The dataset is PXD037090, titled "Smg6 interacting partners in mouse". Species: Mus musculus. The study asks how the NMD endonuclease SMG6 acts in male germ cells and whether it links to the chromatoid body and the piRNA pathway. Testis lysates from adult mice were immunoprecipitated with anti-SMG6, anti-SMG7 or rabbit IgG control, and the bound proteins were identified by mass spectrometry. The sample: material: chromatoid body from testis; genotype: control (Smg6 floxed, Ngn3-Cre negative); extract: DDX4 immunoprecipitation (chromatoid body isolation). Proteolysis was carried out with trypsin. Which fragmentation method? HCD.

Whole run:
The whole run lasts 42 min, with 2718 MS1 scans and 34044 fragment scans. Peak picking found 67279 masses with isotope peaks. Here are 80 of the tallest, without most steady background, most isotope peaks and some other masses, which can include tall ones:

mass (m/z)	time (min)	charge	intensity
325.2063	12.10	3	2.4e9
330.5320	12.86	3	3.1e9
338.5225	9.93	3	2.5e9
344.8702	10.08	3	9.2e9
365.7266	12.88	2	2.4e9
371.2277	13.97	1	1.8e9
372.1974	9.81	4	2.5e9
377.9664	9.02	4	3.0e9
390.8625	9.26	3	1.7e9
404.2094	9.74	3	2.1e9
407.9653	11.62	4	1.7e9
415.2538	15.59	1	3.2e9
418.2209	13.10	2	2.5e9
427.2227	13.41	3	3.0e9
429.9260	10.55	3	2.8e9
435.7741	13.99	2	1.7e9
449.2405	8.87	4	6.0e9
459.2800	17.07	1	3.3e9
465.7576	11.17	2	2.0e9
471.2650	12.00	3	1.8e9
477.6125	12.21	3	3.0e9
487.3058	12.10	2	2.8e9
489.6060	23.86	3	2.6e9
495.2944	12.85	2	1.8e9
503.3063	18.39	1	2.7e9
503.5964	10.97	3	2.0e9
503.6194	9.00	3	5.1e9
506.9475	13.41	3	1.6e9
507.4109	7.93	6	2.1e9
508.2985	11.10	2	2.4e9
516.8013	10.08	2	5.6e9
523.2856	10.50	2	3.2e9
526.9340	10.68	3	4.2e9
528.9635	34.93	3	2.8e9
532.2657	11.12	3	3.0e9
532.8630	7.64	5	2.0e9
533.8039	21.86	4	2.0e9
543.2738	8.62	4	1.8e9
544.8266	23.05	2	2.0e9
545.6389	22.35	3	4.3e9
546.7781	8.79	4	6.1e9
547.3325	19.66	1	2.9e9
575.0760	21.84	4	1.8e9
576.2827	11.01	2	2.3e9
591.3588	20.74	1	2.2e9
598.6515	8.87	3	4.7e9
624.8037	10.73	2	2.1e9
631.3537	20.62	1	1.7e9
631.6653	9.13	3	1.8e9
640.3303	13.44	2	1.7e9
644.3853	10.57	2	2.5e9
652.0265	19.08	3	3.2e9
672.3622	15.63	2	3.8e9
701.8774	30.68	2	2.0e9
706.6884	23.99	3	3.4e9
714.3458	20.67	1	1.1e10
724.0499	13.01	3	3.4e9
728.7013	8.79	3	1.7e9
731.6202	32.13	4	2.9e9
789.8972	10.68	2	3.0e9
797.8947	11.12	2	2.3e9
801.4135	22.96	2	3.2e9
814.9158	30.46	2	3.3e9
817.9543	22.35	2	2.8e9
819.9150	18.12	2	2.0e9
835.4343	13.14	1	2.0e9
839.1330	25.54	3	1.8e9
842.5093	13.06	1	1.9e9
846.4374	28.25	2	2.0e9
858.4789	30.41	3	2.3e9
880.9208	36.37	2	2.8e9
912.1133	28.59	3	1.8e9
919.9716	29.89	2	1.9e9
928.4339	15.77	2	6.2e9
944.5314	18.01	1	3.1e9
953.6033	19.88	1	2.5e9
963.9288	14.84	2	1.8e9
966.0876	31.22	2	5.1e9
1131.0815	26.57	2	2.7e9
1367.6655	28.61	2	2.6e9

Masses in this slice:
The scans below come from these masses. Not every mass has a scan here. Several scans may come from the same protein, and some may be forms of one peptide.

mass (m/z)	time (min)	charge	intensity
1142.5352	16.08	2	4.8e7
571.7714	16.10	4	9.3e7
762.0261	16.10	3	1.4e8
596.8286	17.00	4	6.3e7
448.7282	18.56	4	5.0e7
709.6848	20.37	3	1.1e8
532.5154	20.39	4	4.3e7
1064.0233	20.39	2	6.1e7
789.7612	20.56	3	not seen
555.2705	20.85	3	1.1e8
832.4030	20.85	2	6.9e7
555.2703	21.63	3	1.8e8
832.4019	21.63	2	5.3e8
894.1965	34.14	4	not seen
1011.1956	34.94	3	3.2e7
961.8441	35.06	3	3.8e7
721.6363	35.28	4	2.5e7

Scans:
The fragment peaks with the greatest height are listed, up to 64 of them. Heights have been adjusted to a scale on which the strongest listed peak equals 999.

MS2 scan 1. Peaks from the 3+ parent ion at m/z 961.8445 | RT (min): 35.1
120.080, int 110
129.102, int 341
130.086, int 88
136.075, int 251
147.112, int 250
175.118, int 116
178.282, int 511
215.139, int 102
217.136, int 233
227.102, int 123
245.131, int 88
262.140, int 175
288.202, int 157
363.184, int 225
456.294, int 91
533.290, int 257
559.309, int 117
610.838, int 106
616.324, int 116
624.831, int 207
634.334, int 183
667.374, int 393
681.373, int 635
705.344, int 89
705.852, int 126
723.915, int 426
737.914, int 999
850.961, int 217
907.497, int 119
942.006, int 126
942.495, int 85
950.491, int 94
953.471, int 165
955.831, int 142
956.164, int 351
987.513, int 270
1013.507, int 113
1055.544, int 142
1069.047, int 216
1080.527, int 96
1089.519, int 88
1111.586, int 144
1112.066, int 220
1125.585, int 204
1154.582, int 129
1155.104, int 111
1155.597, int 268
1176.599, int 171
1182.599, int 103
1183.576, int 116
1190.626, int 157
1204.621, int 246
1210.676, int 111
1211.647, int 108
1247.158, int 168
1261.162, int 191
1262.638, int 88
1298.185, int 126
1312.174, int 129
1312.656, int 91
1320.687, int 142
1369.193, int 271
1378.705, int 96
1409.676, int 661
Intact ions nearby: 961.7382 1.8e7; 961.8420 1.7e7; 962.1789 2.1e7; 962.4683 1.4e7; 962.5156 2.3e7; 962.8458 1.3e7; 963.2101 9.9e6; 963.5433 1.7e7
Proposed sequence: RRGPGGTLPGPAMLIPELC[Carbamidomethyl]YLTGLTDK
P(correct): 99%
Alternative assignments: none close
Protein: Piwi-like protein 1 (Piwil1, Q9JMB7)
Interpreted peaks:
120.080, int 110 unassigned
129.102, int 341 y1-H2O+
130.086, int 88 y1-NH3+
136.075, int 251 imm. Y
147.112, int 250 y1+
175.118, int 116 unassigned
178.282, int 511 unassigned
215.139, int 102 TL internal
217.136, int 233 ML-CO internal
227.102, int 123 PE internal
245.131, int 88 ML internal
262.140, int 175 y2+
288.202, int 157 unassigned
363.184, int 225 y3+
456.294, int 91 unassigned
533.290, int 257 y5+
559.309, int 117 b12++
610.838, int 106 unassigned
616.324, int 116 y6-H2O+
624.831, int 207 b13++
634.334, int 183 y6+
667.374, int 393 unassigned
681.373, int 635 b14++
705.344, int 89 y12++
705.852, int 126 y12++ isotope
723.915, int 426 unassigned
737.914, int 999 b15++
850.961, int 217 b17++
907.497, int 119 b18++
942.006, int 126 unassigned
942.495, int 85 unassigned
950.491, int 94 unassigned
953.471, int 165 unassigned
955.831, int 142 prec-H2O+++
956.164, int 351 prec-NH3+++
987.513, int 270 b19++
1013.507, int 113 unassigned
1055.544, int 142 unassigned
1069.047, int 216 b20++
1080.527, int 96 unassigned
1089.519, int 88 unassigned
1111.586, int 144 unassigned
1112.066, int 220 unassigned
1125.585, int 204 b21++
1154.582, int 129 unassigned
1155.104, int 111 unassigned
1155.597, int 268 unassigned
1176.599, int 171 unassigned
1182.599, int 103 unassigned
1183.576, int 116 y10+
1190.626, int 157 unassigned
1204.621, int 246 b23++
1210.676, int 111 unassigned
1211.647, int 108 unassigned
1247.158, int 168 unassigned
1261.162, int 191 b24++
1262.638, int 88 unassigned
1298.185, int 126 unassigned
1312.174, int 129 unassigned
1312.656, int 91 unassigned
1320.687, int 142 unassigned
1369.193, int 271 b26++
1378.705, int 96 unassigned
1409.676, int 661 y12+

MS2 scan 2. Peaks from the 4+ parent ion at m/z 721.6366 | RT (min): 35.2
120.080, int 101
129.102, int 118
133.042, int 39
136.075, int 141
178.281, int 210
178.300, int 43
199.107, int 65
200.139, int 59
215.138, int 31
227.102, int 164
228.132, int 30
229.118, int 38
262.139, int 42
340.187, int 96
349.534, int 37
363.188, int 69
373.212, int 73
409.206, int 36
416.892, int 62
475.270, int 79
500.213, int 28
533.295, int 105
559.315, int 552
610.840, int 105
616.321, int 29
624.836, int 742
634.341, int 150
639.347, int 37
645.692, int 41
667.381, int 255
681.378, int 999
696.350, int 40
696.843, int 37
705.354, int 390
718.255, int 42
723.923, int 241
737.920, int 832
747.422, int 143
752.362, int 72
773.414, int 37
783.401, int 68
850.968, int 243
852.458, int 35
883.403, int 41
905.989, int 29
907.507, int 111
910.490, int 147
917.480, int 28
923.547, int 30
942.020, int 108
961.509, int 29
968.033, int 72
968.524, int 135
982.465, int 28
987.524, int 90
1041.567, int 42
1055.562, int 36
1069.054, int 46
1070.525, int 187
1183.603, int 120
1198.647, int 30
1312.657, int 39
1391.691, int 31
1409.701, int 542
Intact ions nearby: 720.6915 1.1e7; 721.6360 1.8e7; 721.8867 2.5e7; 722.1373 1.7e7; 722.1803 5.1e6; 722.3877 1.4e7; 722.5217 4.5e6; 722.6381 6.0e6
Same neutral mass as scan 1, at another charge and at about the same time. The peaks in common include that scan's b19++, b20++, y2+, y3+, y5+, y6+, y12+ and y12++.
Proposed sequence: RRGPGGTLPGPAMLIPELC[Carbamidomethyl]YLTGLTDK
P(correct): 99%
Alternative assignments: none close
Protein: Piwi-like protein 1 (Piwil1, Q9JMB7)
Interpreted peaks:
120.080, int 101 unassigned
129.102, int 118 y1-H2O+
133.042, int 39 imm. C(cam)
136.075, int 141 imm. Y
178.281, int 210 unassigned
178.300, int 43 unassigned
199.107, int 65 PE-CO internal
200.139, int 59 unassigned
215.138, int 31 TL internal
227.102, int 164 PE internal
228.132, int 30 b7+++
229.118, int 38 unassigned
262.139, int 42 y2+
340.187, int 96 IPE internal
349.534, int 37 b11+++
363.188, int 69 y3+
373.212, int 73 b12+++
409.206, int 36 unassigned
416.892, int 62 b13+++
475.270, int 79 b10++
500.213, int 28 unassigned
533.295, int 105 y5+
559.315, int 552 b12++
610.840, int 105 unassigned
616.321, int 29 unassigned
624.836, int 742 b13++
634.341, int 150 y6+
639.347, int 37 unassigned
645.692, int 41 unassigned
667.381, int 255 unassigned
681.378, int 999 b14++
696.350, int 40 y12-H2O++
696.843, int 37 y12-NH3++
705.354, int 390 y12++
718.255, int 42 unassigned
723.923, int 241 unassigned
737.920, int 832 b15++
747.422, int 143 y7+
752.362, int 72 unassigned
773.414, int 37 unassigned
783.401, int 68 unassigned
850.968, int 243 b17++
852.458, int 35 unassigned
883.403, int 41 unassigned
905.989, int 29 unassigned
907.507, int 111 b18++
910.490, int 147 y8+
917.480, int 28 unassigned
923.547, int 30 unassigned
942.020, int 108 unassigned
961.509, int 29 unassigned
968.033, int 72 unassigned
968.524, int 135 unassigned
982.465, int 28 unassigned
987.524, int 90 b19++
1041.567, int 42 unassigned
1055.562, int 36 unassigned
1069.054, int 46 b20++
1070.525, int 187 y9+
1183.603, int 120 y10+
1198.647, int 30 unassigned
1312.657, int 39 y11+
1391.691, int 31 y12-H2O+
1409.701, int 542 y12+

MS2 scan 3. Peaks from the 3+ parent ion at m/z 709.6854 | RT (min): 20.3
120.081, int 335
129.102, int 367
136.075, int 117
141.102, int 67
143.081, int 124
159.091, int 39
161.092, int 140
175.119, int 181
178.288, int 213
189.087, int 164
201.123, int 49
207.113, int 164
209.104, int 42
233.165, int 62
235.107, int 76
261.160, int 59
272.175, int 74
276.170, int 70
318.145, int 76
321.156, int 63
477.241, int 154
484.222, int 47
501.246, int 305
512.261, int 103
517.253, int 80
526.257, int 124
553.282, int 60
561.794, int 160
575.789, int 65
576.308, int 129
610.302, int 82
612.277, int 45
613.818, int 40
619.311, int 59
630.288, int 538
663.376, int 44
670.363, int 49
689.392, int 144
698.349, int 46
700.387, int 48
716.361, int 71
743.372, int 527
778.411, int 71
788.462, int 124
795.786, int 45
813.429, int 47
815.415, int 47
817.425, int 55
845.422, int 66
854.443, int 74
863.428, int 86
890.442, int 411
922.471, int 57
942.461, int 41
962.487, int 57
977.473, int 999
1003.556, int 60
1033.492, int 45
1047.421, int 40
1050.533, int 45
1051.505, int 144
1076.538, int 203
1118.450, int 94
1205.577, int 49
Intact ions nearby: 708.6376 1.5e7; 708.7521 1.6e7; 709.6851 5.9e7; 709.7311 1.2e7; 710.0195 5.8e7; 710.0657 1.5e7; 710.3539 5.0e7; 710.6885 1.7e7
Proposed sequence: STFKKADGSEVSFLEYYR
P(correct): 99%
Alternative assignments: none close
Protein: Piwi-like protein 1 (Piwil1, Q9JMB7)
Interpreted peaks:
120.081, int 335 imm. F
129.102, int 367 unassigned
136.075, int 117 imm. Y
141.102, int 67 unassigned
143.081, int 124 unassigned
159.091, int 39 unassigned
161.092, int 140 a2+
175.119, int 181 y1+
178.288, int 213 unassigned
189.087, int 164 b2+
201.123, int 49 unassigned
207.113, int 164 SF-CO internal
209.104, int 42 unassigned
233.165, int 62 FL-CO internal
235.107, int 76 SF internal
261.160, int 59 FL internal
272.175, int 74 unassigned
276.170, int 70 FK internal
318.145, int 76 b3-H2O+
321.156, int 63 y2-NH3+
477.241, int 154 unassigned
484.222, int 47 y3-NH3+
501.246, int 305 y3+
512.261, int 103 unassigned
517.253, int 80 b10-H2O++
526.257, int 124 b10++
553.282, int 60 unassigned
561.794, int 160 unassigned
575.789, int 65 b11++
576.308, int 129 unassigned
610.302, int 82 b12-H2O++
612.277, int 45 y4-H2O+
613.818, int 40 unassigned
619.311, int 59 b12++
630.288, int 538 y4+
663.376, int 44 b6+
670.363, int 49 unassigned
689.392, int 144 unassigned
698.349, int 46 unassigned
700.387, int 48 unassigned
716.361, int 71 unassigned
743.372, int 527 y5+
778.411, int 71 b7+
788.462, int 124 unassigned
795.786, int 45 unassigned
813.429, int 47 unassigned
815.415, int 47 unassigned
817.425, int 55 b8-H2O+
845.422, int 66 unassigned
854.443, int 74 unassigned
863.428, int 86 unassigned
890.442, int 411 y6+
922.471, int 57 b9+
942.461, int 41 unassigned
962.487, int 57 unassigned
977.473, int 999 y7+
1003.556, int 60 unassigned
1033.492, int 45 b10-H2O+
1047.421, int 40 unassigned
1050.533, int 45 unassigned
1051.505, int 144 b10+
1076.538, int 203 y8+
1118.450, int 94 unassigned
1205.577, int 49 y9+
Probable second peptide in the scan: DAKLDKGQIQEIVLVGGSTR, charge 3, m/z 709.73; its peaks: 477.24 y5+, 576.31 y6+, 689.39 y7+, 788.46 y8+

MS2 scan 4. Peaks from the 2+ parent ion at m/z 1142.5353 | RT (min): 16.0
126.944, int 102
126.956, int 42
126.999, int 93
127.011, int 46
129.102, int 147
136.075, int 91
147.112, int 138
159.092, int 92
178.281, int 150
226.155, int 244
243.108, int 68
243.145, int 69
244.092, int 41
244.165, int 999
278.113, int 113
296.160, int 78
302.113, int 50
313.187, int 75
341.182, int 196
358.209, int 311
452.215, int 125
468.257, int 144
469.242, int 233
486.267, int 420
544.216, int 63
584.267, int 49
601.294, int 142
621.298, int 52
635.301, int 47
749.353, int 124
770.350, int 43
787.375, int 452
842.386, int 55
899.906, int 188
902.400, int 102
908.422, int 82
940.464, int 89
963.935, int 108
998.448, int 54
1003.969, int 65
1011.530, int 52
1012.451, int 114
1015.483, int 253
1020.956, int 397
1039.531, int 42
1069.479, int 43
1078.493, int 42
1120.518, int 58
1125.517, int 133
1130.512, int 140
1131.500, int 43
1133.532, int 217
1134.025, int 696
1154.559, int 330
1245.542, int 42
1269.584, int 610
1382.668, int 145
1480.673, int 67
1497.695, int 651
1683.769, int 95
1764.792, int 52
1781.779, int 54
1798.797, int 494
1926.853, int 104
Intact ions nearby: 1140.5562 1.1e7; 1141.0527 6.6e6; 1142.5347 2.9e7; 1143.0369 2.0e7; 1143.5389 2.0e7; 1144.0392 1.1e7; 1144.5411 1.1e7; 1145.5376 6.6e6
Proposed sequence: YNNKTYRVDDIDWDQNPK
P(correct): 99%
Alternative assignments: none close
Protein: Piwi-like protein 1 (Piwil1, Q9JMB7)
Interpreted peaks:
126.944, int 102 unassigned
126.956, int 42 unassigned
126.999, int 93 unassigned
127.011, int 46 unassigned
129.102, int 147 y1-H2O+
136.075, int 91 imm. Y
147.112, int 138 y1+
159.092, int 92 imm. W
178.281, int 150 unassigned
226.155, int 244 y2-H2O+
243.108, int 68 QN internal
243.145, int 69 NK internal
244.092, int 41 DQ internal
244.165, int 999 y2+
278.113, int 113 b2+
296.160, int 78 unassigned
302.113, int 50 DW internal
313.187, int 75 unassigned
341.182, int 196 y3-NH3+
358.209, int 311 y3+
452.215, int 125 unassigned
468.257, int 144 y4-H2O+
469.242, int 233 y4-NH3+
486.267, int 420 y4+
544.216, int 63 WDQN internal
584.267, int 49 y5-NH3+
601.294, int 142 y5+
621.298, int 52 b5+
635.301, int 47 b10++
749.353, int 124 b12++
770.350, int 43 y6-NH3+
787.375, int 452 y6+
842.386, int 55 b13++
899.906, int 188 b14++
902.400, int 102 y7+
908.422, int 82 unassigned
940.464, int 89 b7+
963.935, int 108 b15++
998.448, int 54 y8-NH3+
1003.969, int 65 unassigned
1011.530, int 52 a8+
1012.451, int 114 b16-NH3++
1015.483, int 253 y8+
1020.956, int 397 b16++
1039.531, int 42 b8+
1069.479, int 43 b17++
1078.493, int 42 unassigned
1120.518, int 58 unassigned
1125.517, int 133 unassigned
1130.512, int 140 y9+
1131.500, int 43 unassigned
1133.532, int 217 prec-H2O++
1134.025, int 696 prec-NH3++
1154.559, int 330 b9+
1245.542, int 42 y10+
1269.584, int 610 b10+
1382.668, int 145 b11+
1480.673, int 67 b12-NH3+
1497.695, int 651 b12+
1683.769, int 95 b13+
1764.792, int 52 unassigned
1781.779, int 54 b14-NH3+
1798.797, int 494 b14+
1926.853, int 104 b15+

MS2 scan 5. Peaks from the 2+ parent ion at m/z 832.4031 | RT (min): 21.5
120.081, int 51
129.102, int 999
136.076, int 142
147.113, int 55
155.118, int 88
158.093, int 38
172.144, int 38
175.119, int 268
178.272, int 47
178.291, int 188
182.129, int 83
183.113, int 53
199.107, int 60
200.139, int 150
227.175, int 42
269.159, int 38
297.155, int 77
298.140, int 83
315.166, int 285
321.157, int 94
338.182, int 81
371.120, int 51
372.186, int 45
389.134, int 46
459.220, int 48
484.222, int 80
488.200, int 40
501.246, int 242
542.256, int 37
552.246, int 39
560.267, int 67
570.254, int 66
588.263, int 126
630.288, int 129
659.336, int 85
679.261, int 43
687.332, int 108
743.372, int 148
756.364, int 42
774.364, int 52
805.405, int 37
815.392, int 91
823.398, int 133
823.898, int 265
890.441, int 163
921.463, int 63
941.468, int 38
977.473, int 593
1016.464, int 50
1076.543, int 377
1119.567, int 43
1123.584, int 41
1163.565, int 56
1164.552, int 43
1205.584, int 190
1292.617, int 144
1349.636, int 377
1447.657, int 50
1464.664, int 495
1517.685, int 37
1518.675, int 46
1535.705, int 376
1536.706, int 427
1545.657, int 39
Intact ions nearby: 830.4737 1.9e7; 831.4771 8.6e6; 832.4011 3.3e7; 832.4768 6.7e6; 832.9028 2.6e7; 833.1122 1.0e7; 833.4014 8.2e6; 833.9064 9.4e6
Against scan 3, the neutral mass is about 463.24 Da lighter. Recurring here: scan 3's y1+, y3+, y4+, y5+, y6+, y7+, y8+ and y9+. Shifted by that mass: that scan's b6+ to 200.14 (b2+ here), b7+ to 315.17 (b3+ here), b9+ to 459.22 (b5+ here), b10+ to 588.26 (b6+ here).
Proposed sequence: KADGSEVSFLEYYR
P(correct): 99%
Alternative assignments: none close
Protein: Piwi-like protein 1 (Piwil1, Q9JMB7)
Interpreted peaks:
120.081, int 51 imm. F
129.102, int 999 unassigned
136.076, int 142 imm. Y
147.113, int 55 unassigned
155.118, int 88 unassigned
158.093, int 38 y1-NH3+
172.144, int 38 a2+
175.119, int 268 y1+
178.272, int 47 unassigned
178.291, int 188 unassigned
182.129, int 83 b2-H2O+
183.113, int 53 b2-NH3+
199.107, int 60 unassigned
200.139, int 150 b2+
227.175, int 42 unassigned
269.159, int 38 unassigned
297.155, int 77 b3-H2O+
298.140, int 83 b3-NH3+
315.166, int 285 b3+
321.157, int 94 y2-NH3+
338.182, int 81 y2+
371.120, int 51 unassigned
372.186, int 45 b4+
389.134, int 46 unassigned
459.220, int 48 b5+
484.222, int 80 y3-NH3+
488.200, int 40 unassigned
501.246, int 242 y3+
542.256, int 37 unassigned
552.246, int 39 unassigned
560.267, int 67 a6+
570.254, int 66 b6-H2O+
588.263, int 126 b6+
630.288, int 129 y4+
659.336, int 85 a7+
679.261, int 43 unassigned
687.332, int 108 b7+
743.372, int 148 y5+
756.364, int 42 unassigned
774.364, int 52 b8+
805.405, int 37 unassigned
815.392, int 91 unassigned
823.398, int 133 prec-H2O++
823.898, int 265 unassigned
890.441, int 163 y6+
921.463, int 63 unassigned
941.468, int 38 unassigned
977.473, int 593 y7+
1016.464, int 50 unassigned
1076.543, int 377 y8+
1119.567, int 43 unassigned
1123.584, int 41 unassigned
1163.565, int 56 b11+
1164.552, int 43 unassigned
1205.584, int 190 y9+
1292.617, int 144 y10+
1349.636, int 377 y11+
1447.657, int 50 unassigned
1464.664, int 495 y12+
1517.685, int 37 y13-H2O+
1518.675, int 46 y13-NH3+
1535.705, int 376 y13+
1536.706, int 427 y13+ isotope
1545.657, int 39 unassigned

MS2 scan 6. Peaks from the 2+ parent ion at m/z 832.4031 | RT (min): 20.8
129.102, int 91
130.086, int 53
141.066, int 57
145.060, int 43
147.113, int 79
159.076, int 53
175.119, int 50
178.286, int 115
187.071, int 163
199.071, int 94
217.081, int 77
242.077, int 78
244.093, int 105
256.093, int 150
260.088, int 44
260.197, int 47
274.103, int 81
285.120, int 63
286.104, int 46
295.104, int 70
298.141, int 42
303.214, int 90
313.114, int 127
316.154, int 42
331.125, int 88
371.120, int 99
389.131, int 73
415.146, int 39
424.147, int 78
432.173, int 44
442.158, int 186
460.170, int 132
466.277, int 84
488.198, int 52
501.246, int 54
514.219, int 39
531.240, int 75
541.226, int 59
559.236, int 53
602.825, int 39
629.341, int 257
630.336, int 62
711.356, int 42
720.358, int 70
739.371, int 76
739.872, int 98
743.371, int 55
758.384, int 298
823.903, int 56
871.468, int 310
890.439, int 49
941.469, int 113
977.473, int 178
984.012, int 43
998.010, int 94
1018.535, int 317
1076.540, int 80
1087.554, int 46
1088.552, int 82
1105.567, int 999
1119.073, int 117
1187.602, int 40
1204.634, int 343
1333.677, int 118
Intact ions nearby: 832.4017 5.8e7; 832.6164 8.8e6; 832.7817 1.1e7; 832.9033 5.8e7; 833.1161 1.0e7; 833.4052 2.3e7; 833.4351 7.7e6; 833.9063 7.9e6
Proposed sequence: ADGSEVSFLEYYRK
P(correct): 99%
Alternative assignments: none close
Protein: Piwi-like protein 1 (Piwil1, Q9JMB7)
Interpreted peaks:
129.102, int 91 y1-H2O+
130.086, int 53 y1-NH3+
141.066, int 57 unassigned
145.060, int 43 GS internal
147.113, int 79 y1+
159.076, int 53 a2+
175.119, int 50 unassigned
178.286, int 115 unassigned
187.071, int 163 b2+
199.071, int 94 SE-H2O internal
217.081, int 77 SE internal
242.077, int 78 DGS-H2O internal
244.093, int 105 b3+
256.093, int 150 GSE-H2O internal
260.088, int 44 DGS internal
260.197, int 47 unassigned
274.103, int 81 GSE internal
285.120, int 63 unassigned
286.104, int 46 unassigned
295.104, int 70 unassigned
298.141, int 42 unassigned
303.214, int 90 y2+
313.114, int 127 b4-H2O+
316.154, int 42 unassigned
331.125, int 88 b4+
371.120, int 99 unassigned
389.131, int 73 DGSE internal
415.146, int 39 unassigned
424.147, int 78 unassigned
432.173, int 44 a5+
442.158, int 186 b5-H2O+
460.170, int 132 b5+
466.277, int 84 y3+
488.198, int 52 unassigned
501.246, int 54 unassigned
514.219, int 39 unassigned
531.240, int 75 a6+
541.226, int 59 b6-H2O+
559.236, int 53 b6+
602.825, int 39 y9++
629.341, int 257 y4+
630.336, int 62 unassigned
711.356, int 42 unassigned
720.358, int 70 unassigned
739.371, int 76 y12++
739.872, int 98 y12++ isotope
743.371, int 55 unassigned
758.384, int 298 y5+
823.903, int 56 unassigned
871.468, int 310 y6+
890.439, int 49 unassigned
941.469, int 113 unassigned
977.473, int 178 unassigned
984.012, int 43 unassigned
998.010, int 94 unassigned
1018.535, int 317 y7+
1076.540, int 80 unassigned
1087.554, int 46 y8-H2O+
1088.552, int 82 unassigned
1105.567, int 999 y8+
1119.073, int 117 unassigned
1187.602, int 40 y9-NH3+
1204.634, int 343 y9+
1333.677, int 118 y10+

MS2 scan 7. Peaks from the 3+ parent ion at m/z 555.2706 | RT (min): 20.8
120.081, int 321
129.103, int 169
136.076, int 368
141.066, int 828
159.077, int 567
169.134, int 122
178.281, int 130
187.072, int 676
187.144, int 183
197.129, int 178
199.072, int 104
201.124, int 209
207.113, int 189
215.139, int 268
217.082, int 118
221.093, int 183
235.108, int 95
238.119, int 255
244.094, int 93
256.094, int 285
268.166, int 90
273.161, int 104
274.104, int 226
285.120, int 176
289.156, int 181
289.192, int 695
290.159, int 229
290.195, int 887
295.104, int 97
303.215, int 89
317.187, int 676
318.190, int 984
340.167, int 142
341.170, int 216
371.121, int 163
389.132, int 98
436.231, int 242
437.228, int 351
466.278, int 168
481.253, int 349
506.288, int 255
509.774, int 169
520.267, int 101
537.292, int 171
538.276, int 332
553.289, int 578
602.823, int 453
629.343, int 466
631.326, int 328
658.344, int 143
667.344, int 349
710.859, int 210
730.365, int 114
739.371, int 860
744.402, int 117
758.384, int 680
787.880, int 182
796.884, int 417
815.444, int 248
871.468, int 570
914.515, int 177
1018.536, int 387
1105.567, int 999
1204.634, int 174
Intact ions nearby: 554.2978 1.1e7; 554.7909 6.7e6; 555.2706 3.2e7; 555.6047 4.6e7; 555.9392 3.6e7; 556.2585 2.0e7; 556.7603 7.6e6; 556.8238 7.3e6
The same neutral mass as scan 6, in a different charge state and at about the same time. Shared peaks include scan 6's y4+, y5+, y6+, y7+, y8+, y9+, y9++ and y12++.
Proposed sequence: ADGSEVSFLEYYRK
P(correct): 99%
Alternative assignments: none close
Protein: Piwi-like protein 1 (Piwil1, Q9JMB7)
Interpreted peaks:
120.081, int 321 imm. F
129.103, int 169 y1-H2O+
136.076, int 368 imm. Y
141.066, int 828 unassigned
159.077, int 567 a2+
169.134, int 122 unassigned
178.281, int 130 unassigned
187.072, int 676 b2+
187.144, int 183 unassigned
197.129, int 178 unassigned
199.072, int 104 SE-H2O internal
201.124, int 209 unassigned
207.113, int 189 SF-CO internal
215.139, int 268 unassigned
217.082, int 118 SE internal
221.093, int 183 unassigned
235.108, int 95 SF internal
238.119, int 255 unassigned
244.094, int 93 b3+
256.094, int 285 GSE-H2O internal
268.166, int 90 unassigned
273.161, int 104 unassigned
274.104, int 226 GSE internal
285.120, int 176 unassigned
289.156, int 181 unassigned
289.192, int 695 unassigned
290.159, int 229 unassigned
290.195, int 887 unassigned
295.104, int 97 unassigned
303.215, int 89 y2+
317.187, int 676 unassigned
318.190, int 984 unassigned
340.167, int 142 unassigned
341.170, int 216 unassigned
371.121, int 163 unassigned
389.132, int 98 DGSE internal
436.231, int 242 unassigned
437.228, int 351 unassigned
466.278, int 168 y3+
481.253, int 349 unassigned
506.288, int 255 unassigned
509.774, int 169 y7++
520.267, int 101 unassigned
537.292, int 171 unassigned
538.276, int 332 unassigned
553.289, int 578 y8++
602.823, int 453 y9++
629.343, int 466 y4+
631.326, int 328 unassigned
658.344, int 143 y10-H2O++
667.344, int 349 y10++
710.859, int 210 y11++
730.365, int 114 y12-H2O++
739.371, int 860 y12++
744.402, int 117 unassigned
758.384, int 680 y5+
787.880, int 182 y13-H2O++
796.884, int 417 y13++
815.444, int 248 unassigned
871.468, int 570 y6+
914.515, int 177 unassigned
1018.536, int 387 y7+
1105.567, int 999 y8+
1204.634, int 174 y9+

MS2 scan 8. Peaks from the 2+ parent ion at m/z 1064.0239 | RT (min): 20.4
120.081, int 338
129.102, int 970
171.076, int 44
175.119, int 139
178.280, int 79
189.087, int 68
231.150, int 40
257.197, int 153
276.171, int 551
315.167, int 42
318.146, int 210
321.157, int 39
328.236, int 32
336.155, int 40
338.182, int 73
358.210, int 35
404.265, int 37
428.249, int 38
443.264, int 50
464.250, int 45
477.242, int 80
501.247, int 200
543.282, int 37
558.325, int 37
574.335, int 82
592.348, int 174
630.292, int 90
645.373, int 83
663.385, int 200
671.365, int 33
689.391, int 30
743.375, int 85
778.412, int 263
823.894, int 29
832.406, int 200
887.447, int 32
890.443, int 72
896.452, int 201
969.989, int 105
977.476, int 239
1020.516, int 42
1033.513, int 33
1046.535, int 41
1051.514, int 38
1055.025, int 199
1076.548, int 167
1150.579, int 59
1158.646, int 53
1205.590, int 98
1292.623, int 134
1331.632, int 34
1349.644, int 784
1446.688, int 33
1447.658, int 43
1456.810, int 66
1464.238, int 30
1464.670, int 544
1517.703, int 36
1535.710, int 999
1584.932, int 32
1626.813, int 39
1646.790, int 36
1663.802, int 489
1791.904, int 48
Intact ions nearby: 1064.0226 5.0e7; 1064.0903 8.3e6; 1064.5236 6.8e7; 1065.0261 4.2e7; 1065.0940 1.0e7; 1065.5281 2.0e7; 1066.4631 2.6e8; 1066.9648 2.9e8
The same neutral mass as scan 3, in a different charge state and at about the same time. Shared peaks include scan 3's y1+, y3+, y4+, y5+, y6+, y7+, y8+ and y9+.
Proposed sequence: STFKKADGSEVSFLEYYR
P(correct): 99%
Alternative assignments: none close
Protein: Piwi-like protein 1 (Piwil1, Q9JMB7)
Interpreted peaks:
120.081, int 338 imm. F
129.102, int 970 unassigned
171.076, int 44 b2-H2O+
175.119, int 139 y1+
178.280, int 79 unassigned
189.087, int 68 b2+
231.150, int 40 unassigned
257.197, int 153 KK internal
276.171, int 551 FK internal
315.167, int 42 unassigned
318.146, int 210 b3-H2O+
321.157, int 39 y2-NH3+
328.236, int 32 KKA internal
336.155, int 40 b3+
338.182, int 73 y2+
358.210, int 35 unassigned
404.265, int 37 FKK internal
428.249, int 38 unassigned
443.264, int 50 KKAD internal
464.250, int 45 b4+
477.242, int 80 unassigned
501.247, int 200 y3+
543.282, int 37 unassigned
558.325, int 37 unassigned
574.335, int 82 b5-H2O+
592.348, int 174 b5+
630.292, int 90 y4+
645.373, int 83 b6-H2O+
663.385, int 200 b6+
671.365, int 33 unassigned
689.391, int 30 unassigned
743.375, int 85 y5+
778.412, int 263 b7+
823.894, int 29 y14-NH3++
832.406, int 200 y14++
887.447, int 32 y15-H2O++
890.443, int 72 y6+
896.452, int 201 y15++
969.989, int 105 y16++
977.476, int 239 y7+
1020.516, int 42 y17++
1033.513, int 33 unassigned
1046.535, int 41 unassigned
1051.514, int 38 b10+
1055.025, int 199 prec-H2O++
1076.548, int 167 y8+
1150.579, int 59 b11+
1158.646, int 53 unassigned
1205.590, int 98 y9+
1292.623, int 134 y10+
1331.632, int 34 y11-H2O+
1349.644, int 784 y11+
1446.688, int 33 unassigned
1447.658, int 43 unassigned
1456.810, int 66 unassigned
1464.238, int 30 unassigned
1464.670, int 544 y12+
1517.703, int 36 y13-H2O+
1535.710, int 999 y13+
1584.932, int 32 unassigned
1626.813, int 39 b15+
1646.790, int 36 y14-NH3+
1663.802, int 489 y14+
1791.904, int 48 y15+
Probable second peptide in the scan: DAKLDKGQIQEIVLVGGSTR, charge 2, m/z 1064.09; its peaks: 315.17 b3+, 428.25 b4+, 477.24 y5+, 543.28 b5+, 1158.65 y11+, 1456.81 y14+

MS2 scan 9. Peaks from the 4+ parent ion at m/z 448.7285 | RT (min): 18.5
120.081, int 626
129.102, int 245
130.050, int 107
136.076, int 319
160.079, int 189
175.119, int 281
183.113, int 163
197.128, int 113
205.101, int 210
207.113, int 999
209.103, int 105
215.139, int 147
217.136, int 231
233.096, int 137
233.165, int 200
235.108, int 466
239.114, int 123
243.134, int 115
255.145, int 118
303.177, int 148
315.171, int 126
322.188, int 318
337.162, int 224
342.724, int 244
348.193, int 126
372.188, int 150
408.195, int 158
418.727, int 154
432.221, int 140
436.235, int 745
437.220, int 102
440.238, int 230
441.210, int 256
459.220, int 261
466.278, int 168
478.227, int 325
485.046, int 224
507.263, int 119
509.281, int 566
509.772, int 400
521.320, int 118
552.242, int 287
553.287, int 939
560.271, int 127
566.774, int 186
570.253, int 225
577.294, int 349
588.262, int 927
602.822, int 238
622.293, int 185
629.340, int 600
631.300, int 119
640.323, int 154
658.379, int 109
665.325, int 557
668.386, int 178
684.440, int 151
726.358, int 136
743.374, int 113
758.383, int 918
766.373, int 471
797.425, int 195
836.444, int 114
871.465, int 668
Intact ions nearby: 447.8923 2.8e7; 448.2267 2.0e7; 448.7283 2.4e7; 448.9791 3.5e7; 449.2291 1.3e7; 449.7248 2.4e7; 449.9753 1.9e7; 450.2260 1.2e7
Relative to scan 5, this peptide measures about 128.09 Da heavier. Recurring here: scan 5's b4+, b5+ and b6+. Shifted by that mass: scan 5's y2+ to 466.28 (y3+ here), y3+ to 629.34 (y4+ here), y4+ to 758.38 (y5+ here), y5+ to 871.47 (y6+ here).
Proposed sequence: KADGSEVSFLEYYRK
P(correct): 99%
Alternative assignments: none close
Protein: Piwi-like protein 1 (Piwil1, Q9JMB7)
Interpreted peaks:
120.081, int 626 imm. F
129.102, int 245 y1-H2O+
130.050, int 107 unassigned
136.076, int 319 imm. Y
160.079, int 189 unassigned
175.119, int 281 unassigned
183.113, int 163 b2-NH3+
197.128, int 113 unassigned
205.101, int 210 unassigned
207.113, int 999 SF-CO internal
209.103, int 105 unassigned
215.139, int 147 LE-CO internal
217.136, int 231 unassigned
233.096, int 137 unassigned
233.165, int 200 unassigned
235.108, int 466 SF internal
239.114, int 123 unassigned
243.134, int 115 LE internal
255.145, int 118 unassigned
303.177, int 148 unassigned
315.171, int 126 unassigned
322.188, int 318 unassigned
337.162, int 224 unassigned
342.724, int 244 unassigned
348.193, int 126 SFL internal
372.188, int 150 b4+
408.195, int 158 unassigned
418.727, int 154 unassigned
432.221, int 140 unassigned
436.235, int 745 y6++
437.220, int 102 unassigned
440.238, int 230 unassigned
441.210, int 256 b5-H2O+
459.220, int 261 b5+
466.278, int 168 y3+
478.227, int 325 unassigned
485.046, int 224 unassigned
507.263, int 119 unassigned
509.281, int 566 unassigned
509.772, int 400 y7++
521.320, int 118 unassigned
552.242, int 287 unassigned
553.287, int 939 y8++
560.271, int 127 a6+
566.774, int 186 unassigned
570.253, int 225 b6-H2O+
577.294, int 349 unassigned
588.262, int 927 b6+
602.822, int 238 y9++
622.293, int 185 unassigned
629.340, int 600 y4+
631.300, int 119 unassigned
640.323, int 154 unassigned
658.379, int 109 unassigned
665.325, int 557 unassigned
668.386, int 178 unassigned
684.440, int 151 unassigned
726.358, int 136 unassigned
743.374, int 113 unassigned
758.383, int 918 y5+
766.373, int 471 unassigned
797.425, int 195 unassigned
836.444, int 114 unassigned
871.465, int 668 y6+

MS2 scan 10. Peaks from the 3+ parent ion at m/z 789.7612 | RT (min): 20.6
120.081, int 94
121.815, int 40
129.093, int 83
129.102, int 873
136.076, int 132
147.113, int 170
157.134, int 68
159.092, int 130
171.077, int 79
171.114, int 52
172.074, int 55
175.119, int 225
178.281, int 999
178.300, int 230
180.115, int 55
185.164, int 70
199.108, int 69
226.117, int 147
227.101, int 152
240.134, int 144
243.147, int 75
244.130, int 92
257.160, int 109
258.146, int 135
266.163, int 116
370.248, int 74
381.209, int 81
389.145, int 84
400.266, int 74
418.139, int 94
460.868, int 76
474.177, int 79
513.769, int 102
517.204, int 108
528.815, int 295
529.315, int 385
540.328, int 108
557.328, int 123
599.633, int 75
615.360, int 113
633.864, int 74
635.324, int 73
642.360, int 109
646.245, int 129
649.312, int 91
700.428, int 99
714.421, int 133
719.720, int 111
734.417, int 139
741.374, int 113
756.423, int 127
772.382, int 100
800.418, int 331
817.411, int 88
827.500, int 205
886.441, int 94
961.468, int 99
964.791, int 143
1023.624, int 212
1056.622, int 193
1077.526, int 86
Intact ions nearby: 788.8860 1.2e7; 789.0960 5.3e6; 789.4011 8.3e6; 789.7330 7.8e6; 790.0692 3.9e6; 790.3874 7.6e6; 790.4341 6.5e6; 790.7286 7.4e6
Proposed sequence: [Gln->pyro-Glu]-QYNQEITDLKQPVLVSQPKR
P(correct): 90%
Alternative assignments: none close
Protein: Piwi-like protein 1 (Piwil1, Q9JMB7)
Interpreted peaks:
120.081, int 94 unassigned
121.815, int 40 unassigned
129.093, int 83 unassigned
129.102, int 873 unassigned
136.076, int 132 imm. Y
147.113, int 170 unassigned
157.134, int 68 unassigned
159.092, int 130 unassigned
171.077, int 79 unassigned
171.114, int 52 unassigned
172.074, int 55 unassigned
175.119, int 225 y1+
178.281, int 999 unassigned
178.300, int 230 unassigned
180.115, int 55 unassigned
185.164, int 70 unassigned
199.108, int 69 unassigned
226.117, int 147 unassigned
227.101, int 152 unassigned
240.134, int 144 unassigned
243.147, int 75 unassigned
244.130, int 92 unassigned
257.160, int 109 unassigned
258.146, int 135 unassigned
266.163, int 116 unassigned
370.248, int 74 unassigned
381.209, int 81 unassigned
389.145, int 84 b3+
400.266, int 74 y3+
418.139, int 94 unassigned
460.868, int 76 unassigned
474.177, int 79 unassigned
513.769, int 102 unassigned
517.204, int 108 b4+
528.815, int 295 unassigned
529.315, int 385 unassigned
540.328, int 108 unassigned
557.328, int 123 unassigned
599.633, int 75 unassigned
615.360, int 113 y5+
633.864, int 74 unassigned
635.324, int 73 unassigned
642.360, int 109 unassigned
646.245, int 129 b5+
649.312, int 91 unassigned
700.428, int 99 unassigned
714.421, int 133 y6+
719.720, int 111 unassigned
734.417, int 139 unassigned
741.374, int 113 unassigned
756.423, int 127 unassigned
772.382, int 100 unassigned
800.418, int 331 unassigned
817.411, int 88 unassigned
827.500, int 205 y7+
886.441, int 94 unassigned
961.468, int 99 unassigned
964.791, int 143 unassigned
1023.624, int 212 y9+
1056.622, int 193 unassigned
1077.526, int 86 unassigned

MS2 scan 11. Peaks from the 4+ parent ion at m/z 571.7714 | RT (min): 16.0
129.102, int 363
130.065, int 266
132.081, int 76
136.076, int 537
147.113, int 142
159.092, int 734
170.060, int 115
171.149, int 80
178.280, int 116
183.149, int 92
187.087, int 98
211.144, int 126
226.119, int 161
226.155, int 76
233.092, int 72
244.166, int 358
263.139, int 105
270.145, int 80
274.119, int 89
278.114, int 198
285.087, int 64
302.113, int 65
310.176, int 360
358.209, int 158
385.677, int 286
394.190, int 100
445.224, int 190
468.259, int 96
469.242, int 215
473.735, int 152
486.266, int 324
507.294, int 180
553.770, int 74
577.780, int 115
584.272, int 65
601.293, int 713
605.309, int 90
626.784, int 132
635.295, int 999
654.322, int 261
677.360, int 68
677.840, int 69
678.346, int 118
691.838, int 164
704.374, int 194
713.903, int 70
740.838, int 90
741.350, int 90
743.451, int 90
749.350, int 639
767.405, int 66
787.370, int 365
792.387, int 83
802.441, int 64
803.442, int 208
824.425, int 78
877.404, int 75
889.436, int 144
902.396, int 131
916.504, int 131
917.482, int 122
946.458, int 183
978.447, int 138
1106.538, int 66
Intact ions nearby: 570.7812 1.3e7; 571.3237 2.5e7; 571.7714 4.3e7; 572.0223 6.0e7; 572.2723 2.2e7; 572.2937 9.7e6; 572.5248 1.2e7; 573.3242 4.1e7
Same neutral mass as scan 4, in a different charge state and at about the same time. The peaks in common include scan 4's b12++, y1+, y2+, y3+, y4+, y5+, y6+ and y7+.
Proposed sequence: YNNKTYRVDDIDWDQNPK
P(correct): 99%
Alternative assignments: none close
Protein: Piwi-like protein 1 (Piwil1, Q9JMB7)
Interpreted peaks:
129.102, int 363 y1-H2O+
130.065, int 266 unassigned
132.081, int 76 unassigned
136.076, int 537 imm. Y
147.113, int 142 y1+
159.092, int 734 imm. W
170.060, int 115 unassigned
171.149, int 80 unassigned
178.280, int 116 unassigned
183.149, int 92 unassigned
187.087, int 98 unassigned
211.144, int 126 unassigned
226.119, int 161 unassigned
226.155, int 76 y2-H2O+
233.092, int 72 unassigned
244.166, int 358 y2+
263.139, int 105 unassigned
270.145, int 80 unassigned
274.119, int 89 DW-CO internal
278.114, int 198 b2+
285.087, int 64 unassigned
302.113, int 65 DW internal
310.176, int 360 unassigned
358.209, int 158 y3+
385.677, int 286 y6-NH3++
394.190, int 100 y6++
445.224, int 190 unassigned
468.259, int 96 y4-H2O+
469.242, int 215 y4-NH3+
473.735, int 152 unassigned
486.266, int 324 y4+
507.294, int 180 unassigned
553.770, int 74 unassigned
577.780, int 115 b9++
584.272, int 65 y5-NH3+
601.293, int 713 y5+
605.309, int 90 unassigned
626.784, int 132 b10-NH3++
635.295, int 999 b10++
654.322, int 261 unassigned
677.360, int 68 unassigned
677.840, int 69 unassigned
678.346, int 118 unassigned
691.838, int 164 b11++
704.374, int 194 unassigned
713.903, int 70 unassigned
740.838, int 90 b12-NH3++
741.350, int 90 unassigned
743.451, int 90 unassigned
749.350, int 639 b12++
767.405, int 66 unassigned
787.370, int 365 y6+
792.387, int 83 unassigned
802.441, int 64 unassigned
803.442, int 208 unassigned
824.425, int 78 unassigned
877.404, int 75 unassigned
889.436, int 144 unassigned
902.396, int 131 y7+
916.504, int 131 unassigned
917.482, int 122 unassigned
946.458, int 183 unassigned
978.447, int 138 unassigned
1106.538, int 66 unassigned
Probable second peptide in the scan: GAPLVVIC[Carbamidomethyl]QGK, charge 2, m/z 571.32; its peaks: 226.12 b3+, 605.31 y5+, 704.37 y6+, 803.44 y7+

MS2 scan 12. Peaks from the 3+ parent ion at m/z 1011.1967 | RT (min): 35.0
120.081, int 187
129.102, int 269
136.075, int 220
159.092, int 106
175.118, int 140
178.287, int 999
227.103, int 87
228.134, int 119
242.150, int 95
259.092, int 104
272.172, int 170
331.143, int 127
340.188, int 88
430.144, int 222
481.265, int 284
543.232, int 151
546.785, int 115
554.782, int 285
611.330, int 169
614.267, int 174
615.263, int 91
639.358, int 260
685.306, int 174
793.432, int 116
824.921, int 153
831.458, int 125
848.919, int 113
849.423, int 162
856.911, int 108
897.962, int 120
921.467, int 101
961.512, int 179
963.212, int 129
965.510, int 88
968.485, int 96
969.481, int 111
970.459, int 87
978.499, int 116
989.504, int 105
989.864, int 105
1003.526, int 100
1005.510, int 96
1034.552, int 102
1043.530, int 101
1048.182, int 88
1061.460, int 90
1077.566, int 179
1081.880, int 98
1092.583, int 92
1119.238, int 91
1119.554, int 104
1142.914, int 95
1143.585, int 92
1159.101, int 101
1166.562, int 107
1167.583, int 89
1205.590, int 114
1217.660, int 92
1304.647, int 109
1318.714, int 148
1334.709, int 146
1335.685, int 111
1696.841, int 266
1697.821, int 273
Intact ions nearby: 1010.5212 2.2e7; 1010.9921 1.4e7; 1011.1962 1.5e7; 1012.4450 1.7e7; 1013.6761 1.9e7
Proposed sequence: RGPGGTLPGPAM[Oxidation]LIPELC[Carbamidomethyl]YLTGLTDKMR isolated at M+1
P(correct): 90%
Alternative assignments: none close
Protein: Piwi-like protein 1 (Piwil1, Q9JMB7)
Interpreted peaks:
120.081, int 187 unassigned
129.102, int 269 unassigned
136.075, int 220 imm. Y
159.092, int 106 unassigned
175.118, int 140 y1+
178.287, int 999 unassigned
227.103, int 87 unassigned
228.134, int 119 unassigned
242.150, int 95 unassigned
259.092, int 104 unassigned
272.172, int 170 unassigned
331.143, int 127 unassigned
340.188, int 88 IPE internal
430.144, int 222 unassigned
481.265, int 284 b11++
543.232, int 151 unassigned
546.785, int 115 unassigned
554.782, int 285 b12++
611.330, int 169 b13++
614.267, int 174 unassigned
615.263, int 91 unassigned
639.358, int 260 b7+
685.306, int 174 unassigned
793.432, int 116 b9+
824.921, int 153 unassigned
831.458, int 125 unassigned
848.919, int 113 y14++
849.423, int 162 y14++ isotope
856.911, int 108 unassigned
897.962, int 120 unassigned
921.467, int 101 y8+
961.512, int 179 b11+
963.212, int 129 unassigned
965.510, int 88 unassigned
968.485, int 96 unassigned
969.481, int 111 unassigned
970.459, int 87 unassigned
978.499, int 116 unassigned
989.504, int 105 unassigned
989.864, int 105 unassigned
1003.526, int 100 unassigned
1005.510, int 96 unassigned
1034.552, int 102 y9+
1043.530, int 101 unassigned
1048.182, int 88 unassigned
1061.460, int 90 unassigned
1077.566, int 179 unassigned
1081.880, int 98 unassigned
1092.583, int 92 unassigned
1119.238, int 91 unassigned
1119.554, int 104 y19++
1142.914, int 95 unassigned
1143.585, int 92 unassigned
1159.101, int 101 unassigned
1166.562, int 107 unassigned
1167.583, int 89 unassigned
1205.590, int 114 unassigned
1217.660, int 92 unassigned
1304.647, int 109 unassigned
1318.714, int 148 unassigned
1334.709, int 146 b14+
1335.685, int 111 unassigned
1696.841, int 266 y14+
1697.821, int 273 unassigned

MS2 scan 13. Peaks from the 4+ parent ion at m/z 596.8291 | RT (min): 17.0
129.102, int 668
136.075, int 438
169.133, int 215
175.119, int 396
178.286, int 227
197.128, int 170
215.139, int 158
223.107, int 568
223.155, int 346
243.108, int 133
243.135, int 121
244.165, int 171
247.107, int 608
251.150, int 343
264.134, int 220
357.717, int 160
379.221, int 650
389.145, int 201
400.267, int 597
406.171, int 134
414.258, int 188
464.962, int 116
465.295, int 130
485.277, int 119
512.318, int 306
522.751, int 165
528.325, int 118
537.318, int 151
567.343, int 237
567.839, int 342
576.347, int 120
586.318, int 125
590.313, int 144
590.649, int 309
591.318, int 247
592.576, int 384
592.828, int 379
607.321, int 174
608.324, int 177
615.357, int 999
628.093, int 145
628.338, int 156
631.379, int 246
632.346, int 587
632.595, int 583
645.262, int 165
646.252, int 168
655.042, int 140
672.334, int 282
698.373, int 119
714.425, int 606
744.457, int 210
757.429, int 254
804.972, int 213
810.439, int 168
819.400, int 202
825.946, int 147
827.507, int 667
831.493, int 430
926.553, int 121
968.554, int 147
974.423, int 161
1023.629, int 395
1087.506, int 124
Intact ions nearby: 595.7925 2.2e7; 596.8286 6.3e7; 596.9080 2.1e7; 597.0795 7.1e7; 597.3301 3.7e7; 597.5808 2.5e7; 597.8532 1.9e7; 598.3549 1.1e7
Compared with scan 10, this peptide measures about 17.03 Da heavier. Shared peaks include that scan's y1+, y3+, y5+, y6+, y7+ and y9+. Shifted by that mass: scan 10's b3+ to 406.17.
Proposed sequence: QYNQEITDLKQPVLVSQPKR
P(correct): 99%
Alternative assignments: none close
Protein: Piwi-like protein 1 (Piwil1, Q9JMB7)
Interpreted peaks:
129.102, int 668 unassigned
136.075, int 438 imm. Y
169.133, int 215 PV-CO internal
175.119, int 396 y1+
178.286, int 227 unassigned
197.128, int 170 PV internal
215.139, int 158 IT internal
223.107, int 568 unassigned
223.155, int 346 unassigned
243.108, int 133 NQ internal
243.135, int 121 EI internal
244.165, int 171 unassigned
247.107, int 608 unassigned
251.150, int 343 unassigned
264.134, int 220 a2+
357.717, int 160 y6++
379.221, int 650 unassigned
389.145, int 201 b3-NH3+
400.267, int 597 y3+
406.171, int 134 b3+
414.258, int 188 y7++
464.962, int 116 y12+++
465.295, int 130 y12+++ isotope
485.277, int 119 unassigned
512.318, int 306 y9++
522.751, int 165 unassigned
528.325, int 118 y4+
537.318, int 151 unassigned
567.343, int 237 y10-H2O++
567.839, int 342 y10-NH3++
576.347, int 120 y10++
586.318, int 125 unassigned
590.313, int 144 unassigned
590.649, int 309 unassigned
591.318, int 247 unassigned
592.576, int 384 prec-NH3++++
592.828, int 379 prec-NH3++++ isotope
607.321, int 174 unassigned
608.324, int 177 unassigned
615.357, int 999 y5+
628.093, int 145 unassigned
628.338, int 156 unassigned
631.379, int 246 unassigned
632.346, int 587 unassigned
632.595, int 583 unassigned
645.262, int 165 b5-H2O+
646.252, int 168 b5-NH3+
655.042, int 140 unassigned
672.334, int 282 b11-H2O++
698.373, int 119 unassigned
714.425, int 606 y6+
744.457, int 210 unassigned
757.429, int 254 unassigned
804.972, int 213 y14++
810.439, int 168 unassigned
819.400, int 202 unassigned
825.946, int 147 unassigned
827.507, int 667 y7+
831.493, int 430 unassigned
926.553, int 121 unassigned
968.554, int 147 unassigned
974.423, int 161 b8-H2O+
1023.629, int 395 y9+
1087.506, int 124 b9-H2O+

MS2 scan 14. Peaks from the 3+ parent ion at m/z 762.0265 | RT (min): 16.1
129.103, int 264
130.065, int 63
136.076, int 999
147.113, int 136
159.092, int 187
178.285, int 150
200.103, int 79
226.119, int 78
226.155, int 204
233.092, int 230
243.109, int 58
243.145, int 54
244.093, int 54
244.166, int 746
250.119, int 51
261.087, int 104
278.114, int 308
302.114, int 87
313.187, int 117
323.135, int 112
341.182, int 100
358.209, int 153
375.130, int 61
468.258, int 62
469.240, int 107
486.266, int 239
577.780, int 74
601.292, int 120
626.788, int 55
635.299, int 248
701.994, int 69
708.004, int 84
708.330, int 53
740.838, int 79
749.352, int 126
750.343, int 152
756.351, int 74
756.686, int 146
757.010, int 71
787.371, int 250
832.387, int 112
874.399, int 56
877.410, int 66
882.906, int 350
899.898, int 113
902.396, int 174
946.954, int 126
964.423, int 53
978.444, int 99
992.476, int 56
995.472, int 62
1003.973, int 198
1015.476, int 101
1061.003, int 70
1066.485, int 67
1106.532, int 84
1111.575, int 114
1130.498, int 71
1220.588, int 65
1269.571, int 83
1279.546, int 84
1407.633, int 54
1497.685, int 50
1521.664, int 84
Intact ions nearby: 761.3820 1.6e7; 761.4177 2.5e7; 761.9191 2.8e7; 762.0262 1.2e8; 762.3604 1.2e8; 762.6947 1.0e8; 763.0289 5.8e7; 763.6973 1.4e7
The same neutral mass as scan 11, in a different charge state and at about the same time. The peaks in common include scan 11's b12++, y1+, y2+, y3+, y4+, y5+, y6+ and y7+.
Proposed sequence: YNNKTYRVDDIDWDQNPK
P(correct): 99%
Alternative assignments: none close
Protein: Piwi-like protein 1 (Piwil1, Q9JMB7)
Interpreted peaks:
129.103, int 264 y1-H2O+
130.065, int 63 unassigned
136.076, int 999 imm. Y
147.113, int 136 y1+
159.092, int 187 imm. W
178.285, int 150 unassigned
200.103, int 79 unassigned
226.119, int 78 unassigned
226.155, int 204 y2-H2O+
233.092, int 230 unassigned
243.109, int 58 QN internal
243.145, int 54 NK internal
244.093, int 54 DQ internal
244.166, int 746 y2+
250.119, int 51 a2+
261.087, int 104 b2-NH3+
278.114, int 308 b2+
302.114, int 87 DW internal
313.187, int 117 unassigned
323.135, int 112 unassigned
341.182, int 100 y3-NH3+
358.209, int 153 y3+
375.130, int 61 b3-NH3+
468.258, int 62 y4-H2O+
469.240, int 107 y4-NH3+
486.266, int 239 y4+
577.780, int 74 b9++
601.292, int 120 y5+
626.788, int 55 b10-NH3++
635.299, int 248 b10++
701.994, int 69 unassigned
708.004, int 84 unassigned
708.330, int 53 unassigned
740.838, int 79 b12-NH3++
749.352, int 126 b12++
750.343, int 152 unassigned
756.351, int 74 prec-NH3+++
756.686, int 146 prec-NH3+++ isotope
757.010, int 71 unassigned
787.371, int 250 y6+
832.387, int 112 y13++
874.399, int 56 y14-NH3++
877.410, int 66 unassigned
882.906, int 350 y14++
899.898, int 113 b14++
902.396, int 174 y7+
946.954, int 126 y15++
964.423, int 53 unassigned
978.444, int 99 unassigned
992.476, int 56 unassigned
995.472, int 62 y16-NH3++
1003.973, int 198 y16++
1015.476, int 101 y8+
1061.003, int 70 y17++
1066.485, int 67 unassigned
1106.532, int 84 unassigned
1111.575, int 114 unassigned
1130.498, int 71 y9+
1220.588, int 65 unassigned
1269.571, int 83 b10+
1279.546, int 84 unassigned
1407.633, int 54 unassigned
1497.685, int 50 b12+
1521.664, int 84 unassigned

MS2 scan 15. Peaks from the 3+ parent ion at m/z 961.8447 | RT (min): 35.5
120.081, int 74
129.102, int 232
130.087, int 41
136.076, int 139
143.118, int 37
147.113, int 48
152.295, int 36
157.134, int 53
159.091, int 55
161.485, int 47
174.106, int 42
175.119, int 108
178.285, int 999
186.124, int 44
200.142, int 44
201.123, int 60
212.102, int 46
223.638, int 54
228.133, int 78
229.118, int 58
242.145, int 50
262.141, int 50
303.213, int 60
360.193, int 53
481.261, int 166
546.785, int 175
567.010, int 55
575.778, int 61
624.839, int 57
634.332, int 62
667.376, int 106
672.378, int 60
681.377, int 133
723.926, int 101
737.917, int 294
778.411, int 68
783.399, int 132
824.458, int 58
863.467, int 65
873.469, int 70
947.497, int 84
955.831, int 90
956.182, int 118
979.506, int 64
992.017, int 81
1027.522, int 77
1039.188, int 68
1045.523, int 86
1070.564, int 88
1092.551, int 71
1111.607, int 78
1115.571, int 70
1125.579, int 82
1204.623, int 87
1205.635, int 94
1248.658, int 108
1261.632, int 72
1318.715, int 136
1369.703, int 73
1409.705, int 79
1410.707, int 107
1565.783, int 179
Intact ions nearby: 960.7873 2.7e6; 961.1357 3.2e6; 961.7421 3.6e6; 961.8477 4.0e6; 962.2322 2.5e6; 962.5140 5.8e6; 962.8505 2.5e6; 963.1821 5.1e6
Same precursor as scan 1 and at about the same time. The peaks in common include that scan's b14++, b15++, b21++, b23++, y1+, y2+, y6+ and y12+.
Proposed sequence: RRGPGGTLPGPAMLIPELC[Carbamidomethyl]YLTGLTDK
P(correct): 90%
Alternative assignments: none close
Protein: Piwi-like protein 1 (Piwil1, Q9JMB7)
Interpreted peaks:
120.081, int 74 unassigned
129.102, int 232 y1-H2O+
130.087, int 41 y1-NH3+
136.076, int 139 imm. Y
143.118, int 37 unassigned
147.113, int 48 y1+
152.295, int 36 unassigned
157.134, int 53 unassigned
159.091, int 55 unassigned
161.485, int 47 unassigned
174.106, int 42 unassigned
175.119, int 108 unassigned
178.285, int 999 unassigned
186.124, int 44 unassigned
200.142, int 44 unassigned
201.123, int 60 unassigned
212.102, int 46 GPG internal
223.638, int 54 unassigned
228.133, int 78 unassigned
229.118, int 58 unassigned
242.145, int 50 unassigned
262.141, int 50 y2+
303.213, int 60 unassigned
360.193, int 53 unassigned
481.261, int 166 unassigned
546.785, int 175 unassigned
567.010, int 55 unassigned
575.778, int 61 unassigned
624.839, int 57 b13++
634.332, int 62 y6+
667.376, int 106 unassigned
672.378, int 60 b14-H2O++
681.377, int 133 b14++
723.926, int 101 unassigned
737.917, int 294 b15++
778.411, int 68 unassigned
783.399, int 132 unassigned
824.458, int 58 unassigned
863.467, int 65 unassigned
873.469, int 70 unassigned
947.497, int 84 unassigned
955.831, int 90 prec-H2O+++
956.182, int 118 prec-NH3+++
979.506, int 64 unassigned
992.017, int 81 unassigned
1027.522, int 77 unassigned
1039.188, int 68 unassigned
1045.523, int 86 unassigned
1070.564, int 88 unassigned
1092.551, int 71 unassigned
1111.607, int 78 unassigned
1115.571, int 70 unassigned
1125.579, int 82 b21++
1204.623, int 87 b23++
1205.635, int 94 unassigned
1248.658, int 108 b13+
1261.632, int 72 unassigned
1318.715, int 136 unassigned
1369.703, int 73 unassigned
1409.705, int 79 y12+
1410.707, int 107 y12+ isotope
1565.783, int 179 unassigned

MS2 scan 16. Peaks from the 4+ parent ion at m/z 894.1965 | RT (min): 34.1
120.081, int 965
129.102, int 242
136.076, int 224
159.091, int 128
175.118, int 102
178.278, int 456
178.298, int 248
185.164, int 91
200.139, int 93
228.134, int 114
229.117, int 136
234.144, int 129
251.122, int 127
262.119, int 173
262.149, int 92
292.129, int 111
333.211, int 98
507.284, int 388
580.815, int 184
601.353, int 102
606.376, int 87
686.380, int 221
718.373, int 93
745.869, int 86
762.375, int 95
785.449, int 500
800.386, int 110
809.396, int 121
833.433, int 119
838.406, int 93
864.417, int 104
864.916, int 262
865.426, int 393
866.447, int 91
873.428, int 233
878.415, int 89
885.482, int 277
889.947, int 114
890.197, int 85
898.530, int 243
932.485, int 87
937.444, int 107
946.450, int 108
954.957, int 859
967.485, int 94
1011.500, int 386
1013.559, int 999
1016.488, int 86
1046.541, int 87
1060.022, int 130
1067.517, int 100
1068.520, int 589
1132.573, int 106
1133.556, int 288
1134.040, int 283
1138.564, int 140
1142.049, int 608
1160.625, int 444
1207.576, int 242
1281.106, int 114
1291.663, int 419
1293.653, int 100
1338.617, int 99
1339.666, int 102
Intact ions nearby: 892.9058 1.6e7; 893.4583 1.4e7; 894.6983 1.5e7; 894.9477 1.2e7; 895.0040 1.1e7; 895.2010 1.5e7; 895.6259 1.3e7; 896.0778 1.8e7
Proposed sequence: VLRSETVLDFMFNLYQQTEEHKFQEQVSK
P(correct): 99%
Alternative assignments: none close
Protein: Piwi-like protein 1 (Piwil1, Q9JMB7)
Interpreted peaks:
120.081, int 965 imm. F
129.102, int 242 y1-H2O+
136.076, int 224 imm. Y
159.091, int 128 unassigned
175.118, int 102 unassigned
178.278, int 456 unassigned
178.298, int 248 unassigned
185.164, int 91 a2+
200.139, int 93 NL-CO internal
228.134, int 114 NL internal
229.117, int 136 LD internal
234.144, int 129 y2+
251.122, int 127 unassigned
262.119, int 173 FN internal
262.149, int 92 unassigned
292.129, int 111 YQ internal
333.211, int 98 y3+
507.284, int 388 b9++
580.815, int 184 b10++
601.353, int 102 unassigned
606.376, int 87 unassigned
686.380, int 221 b6+
718.373, int 93 y6+
745.869, int 86 unassigned
762.375, int 95 unassigned
785.449, int 500 b7+
800.386, int 110 y13-H2O++
809.396, int 121 y13++
833.433, int 119 b14++
838.406, int 93 unassigned
864.417, int 104 y14-H2O++
864.916, int 262 y14-NH3++
865.426, int 393 y7+
866.447, int 91 unassigned
873.428, int 233 y14++
878.415, int 89 unassigned
885.482, int 277 unassigned
889.947, int 114 prec-NH3++++
890.197, int 85 prec-NH3++++ isotope
898.530, int 243 b8+
932.485, int 87 unassigned
937.444, int 107 unassigned
946.450, int 108 y15-NH3++
954.957, int 859 y15++
967.485, int 94 unassigned
1011.500, int 386 y16++
1013.559, int 999 b9+
1016.488, int 86 unassigned
1046.541, int 87 unassigned
1060.022, int 130 unassigned
1067.517, int 100 unassigned
1068.520, int 589 y17++
1132.573, int 106 unassigned
1133.556, int 288 y18-NH3++
1134.040, int 283 unassigned
1138.564, int 140 unassigned
1142.049, int 608 y18++
1160.625, int 444 b10+
1207.576, int 242 y19++
1281.106, int 114 y20++
1291.663, int 419 b11+
1293.653, int 100 unassigned
1338.617, int 99 y21++
1339.666, int 102 unassigned

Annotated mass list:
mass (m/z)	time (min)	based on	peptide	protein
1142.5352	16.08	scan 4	YNNKTYRVDDIDWDQNPK	Piwil1
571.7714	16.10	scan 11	YNNKTYRVDDIDWDQNPK	Piwil1
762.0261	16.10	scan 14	YNNKTYRVDDIDWDQNPK	Piwil1
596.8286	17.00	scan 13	QYNQEITDLKQPVLVSQPKR	Piwil1
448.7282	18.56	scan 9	KADGSEVSFLEYYRK	Piwil1
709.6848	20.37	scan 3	STFKKADGSEVSFLEYYR	Piwil1
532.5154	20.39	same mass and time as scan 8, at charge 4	STFKKADGSEVSFLEYYR	Piwil1
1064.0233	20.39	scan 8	STFKKADGSEVSFLEYYR	Piwil1
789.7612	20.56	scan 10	[Gln->pyro-Glu]-QYNQEITDLKQPVLVSQPKR	Piwil1
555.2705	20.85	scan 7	ADGSEVSFLEYYRK	Piwil1
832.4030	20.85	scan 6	ADGSEVSFLEYYRK	Piwil1
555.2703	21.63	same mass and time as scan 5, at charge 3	KADGSEVSFLEYYR	Piwil1
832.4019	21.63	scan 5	KADGSEVSFLEYYR	Piwil1
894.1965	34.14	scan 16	VLRSETVLDFMFNLYQQTEEHKFQEQVSK	Piwil1
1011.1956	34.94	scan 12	RGPGGTLPGPAM[Oxidation]LIPELC[Carbamidomethyl]YLTGLTDKMR isolated at M+1	Piwil1
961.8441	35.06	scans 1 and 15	RRGPGGTLPGPAMLIPELC[Carbamidomethyl]YLTGLTDK	Piwil1
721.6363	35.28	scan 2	RRGPGGTLPGPAMLIPELC[Carbamidomethyl]YLTGLTDK	Piwil1

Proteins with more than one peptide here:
- Scans 1, 2, 3, 4, 5, 6, 7, 8, 9, 10, 11, 12, 13, 14, 15 and 16: 9 peptides of Piwi-like protein 1 (Piwil1, Q9JMB7). These scans cover residues 274-302 and 313-398 of its 862 residues.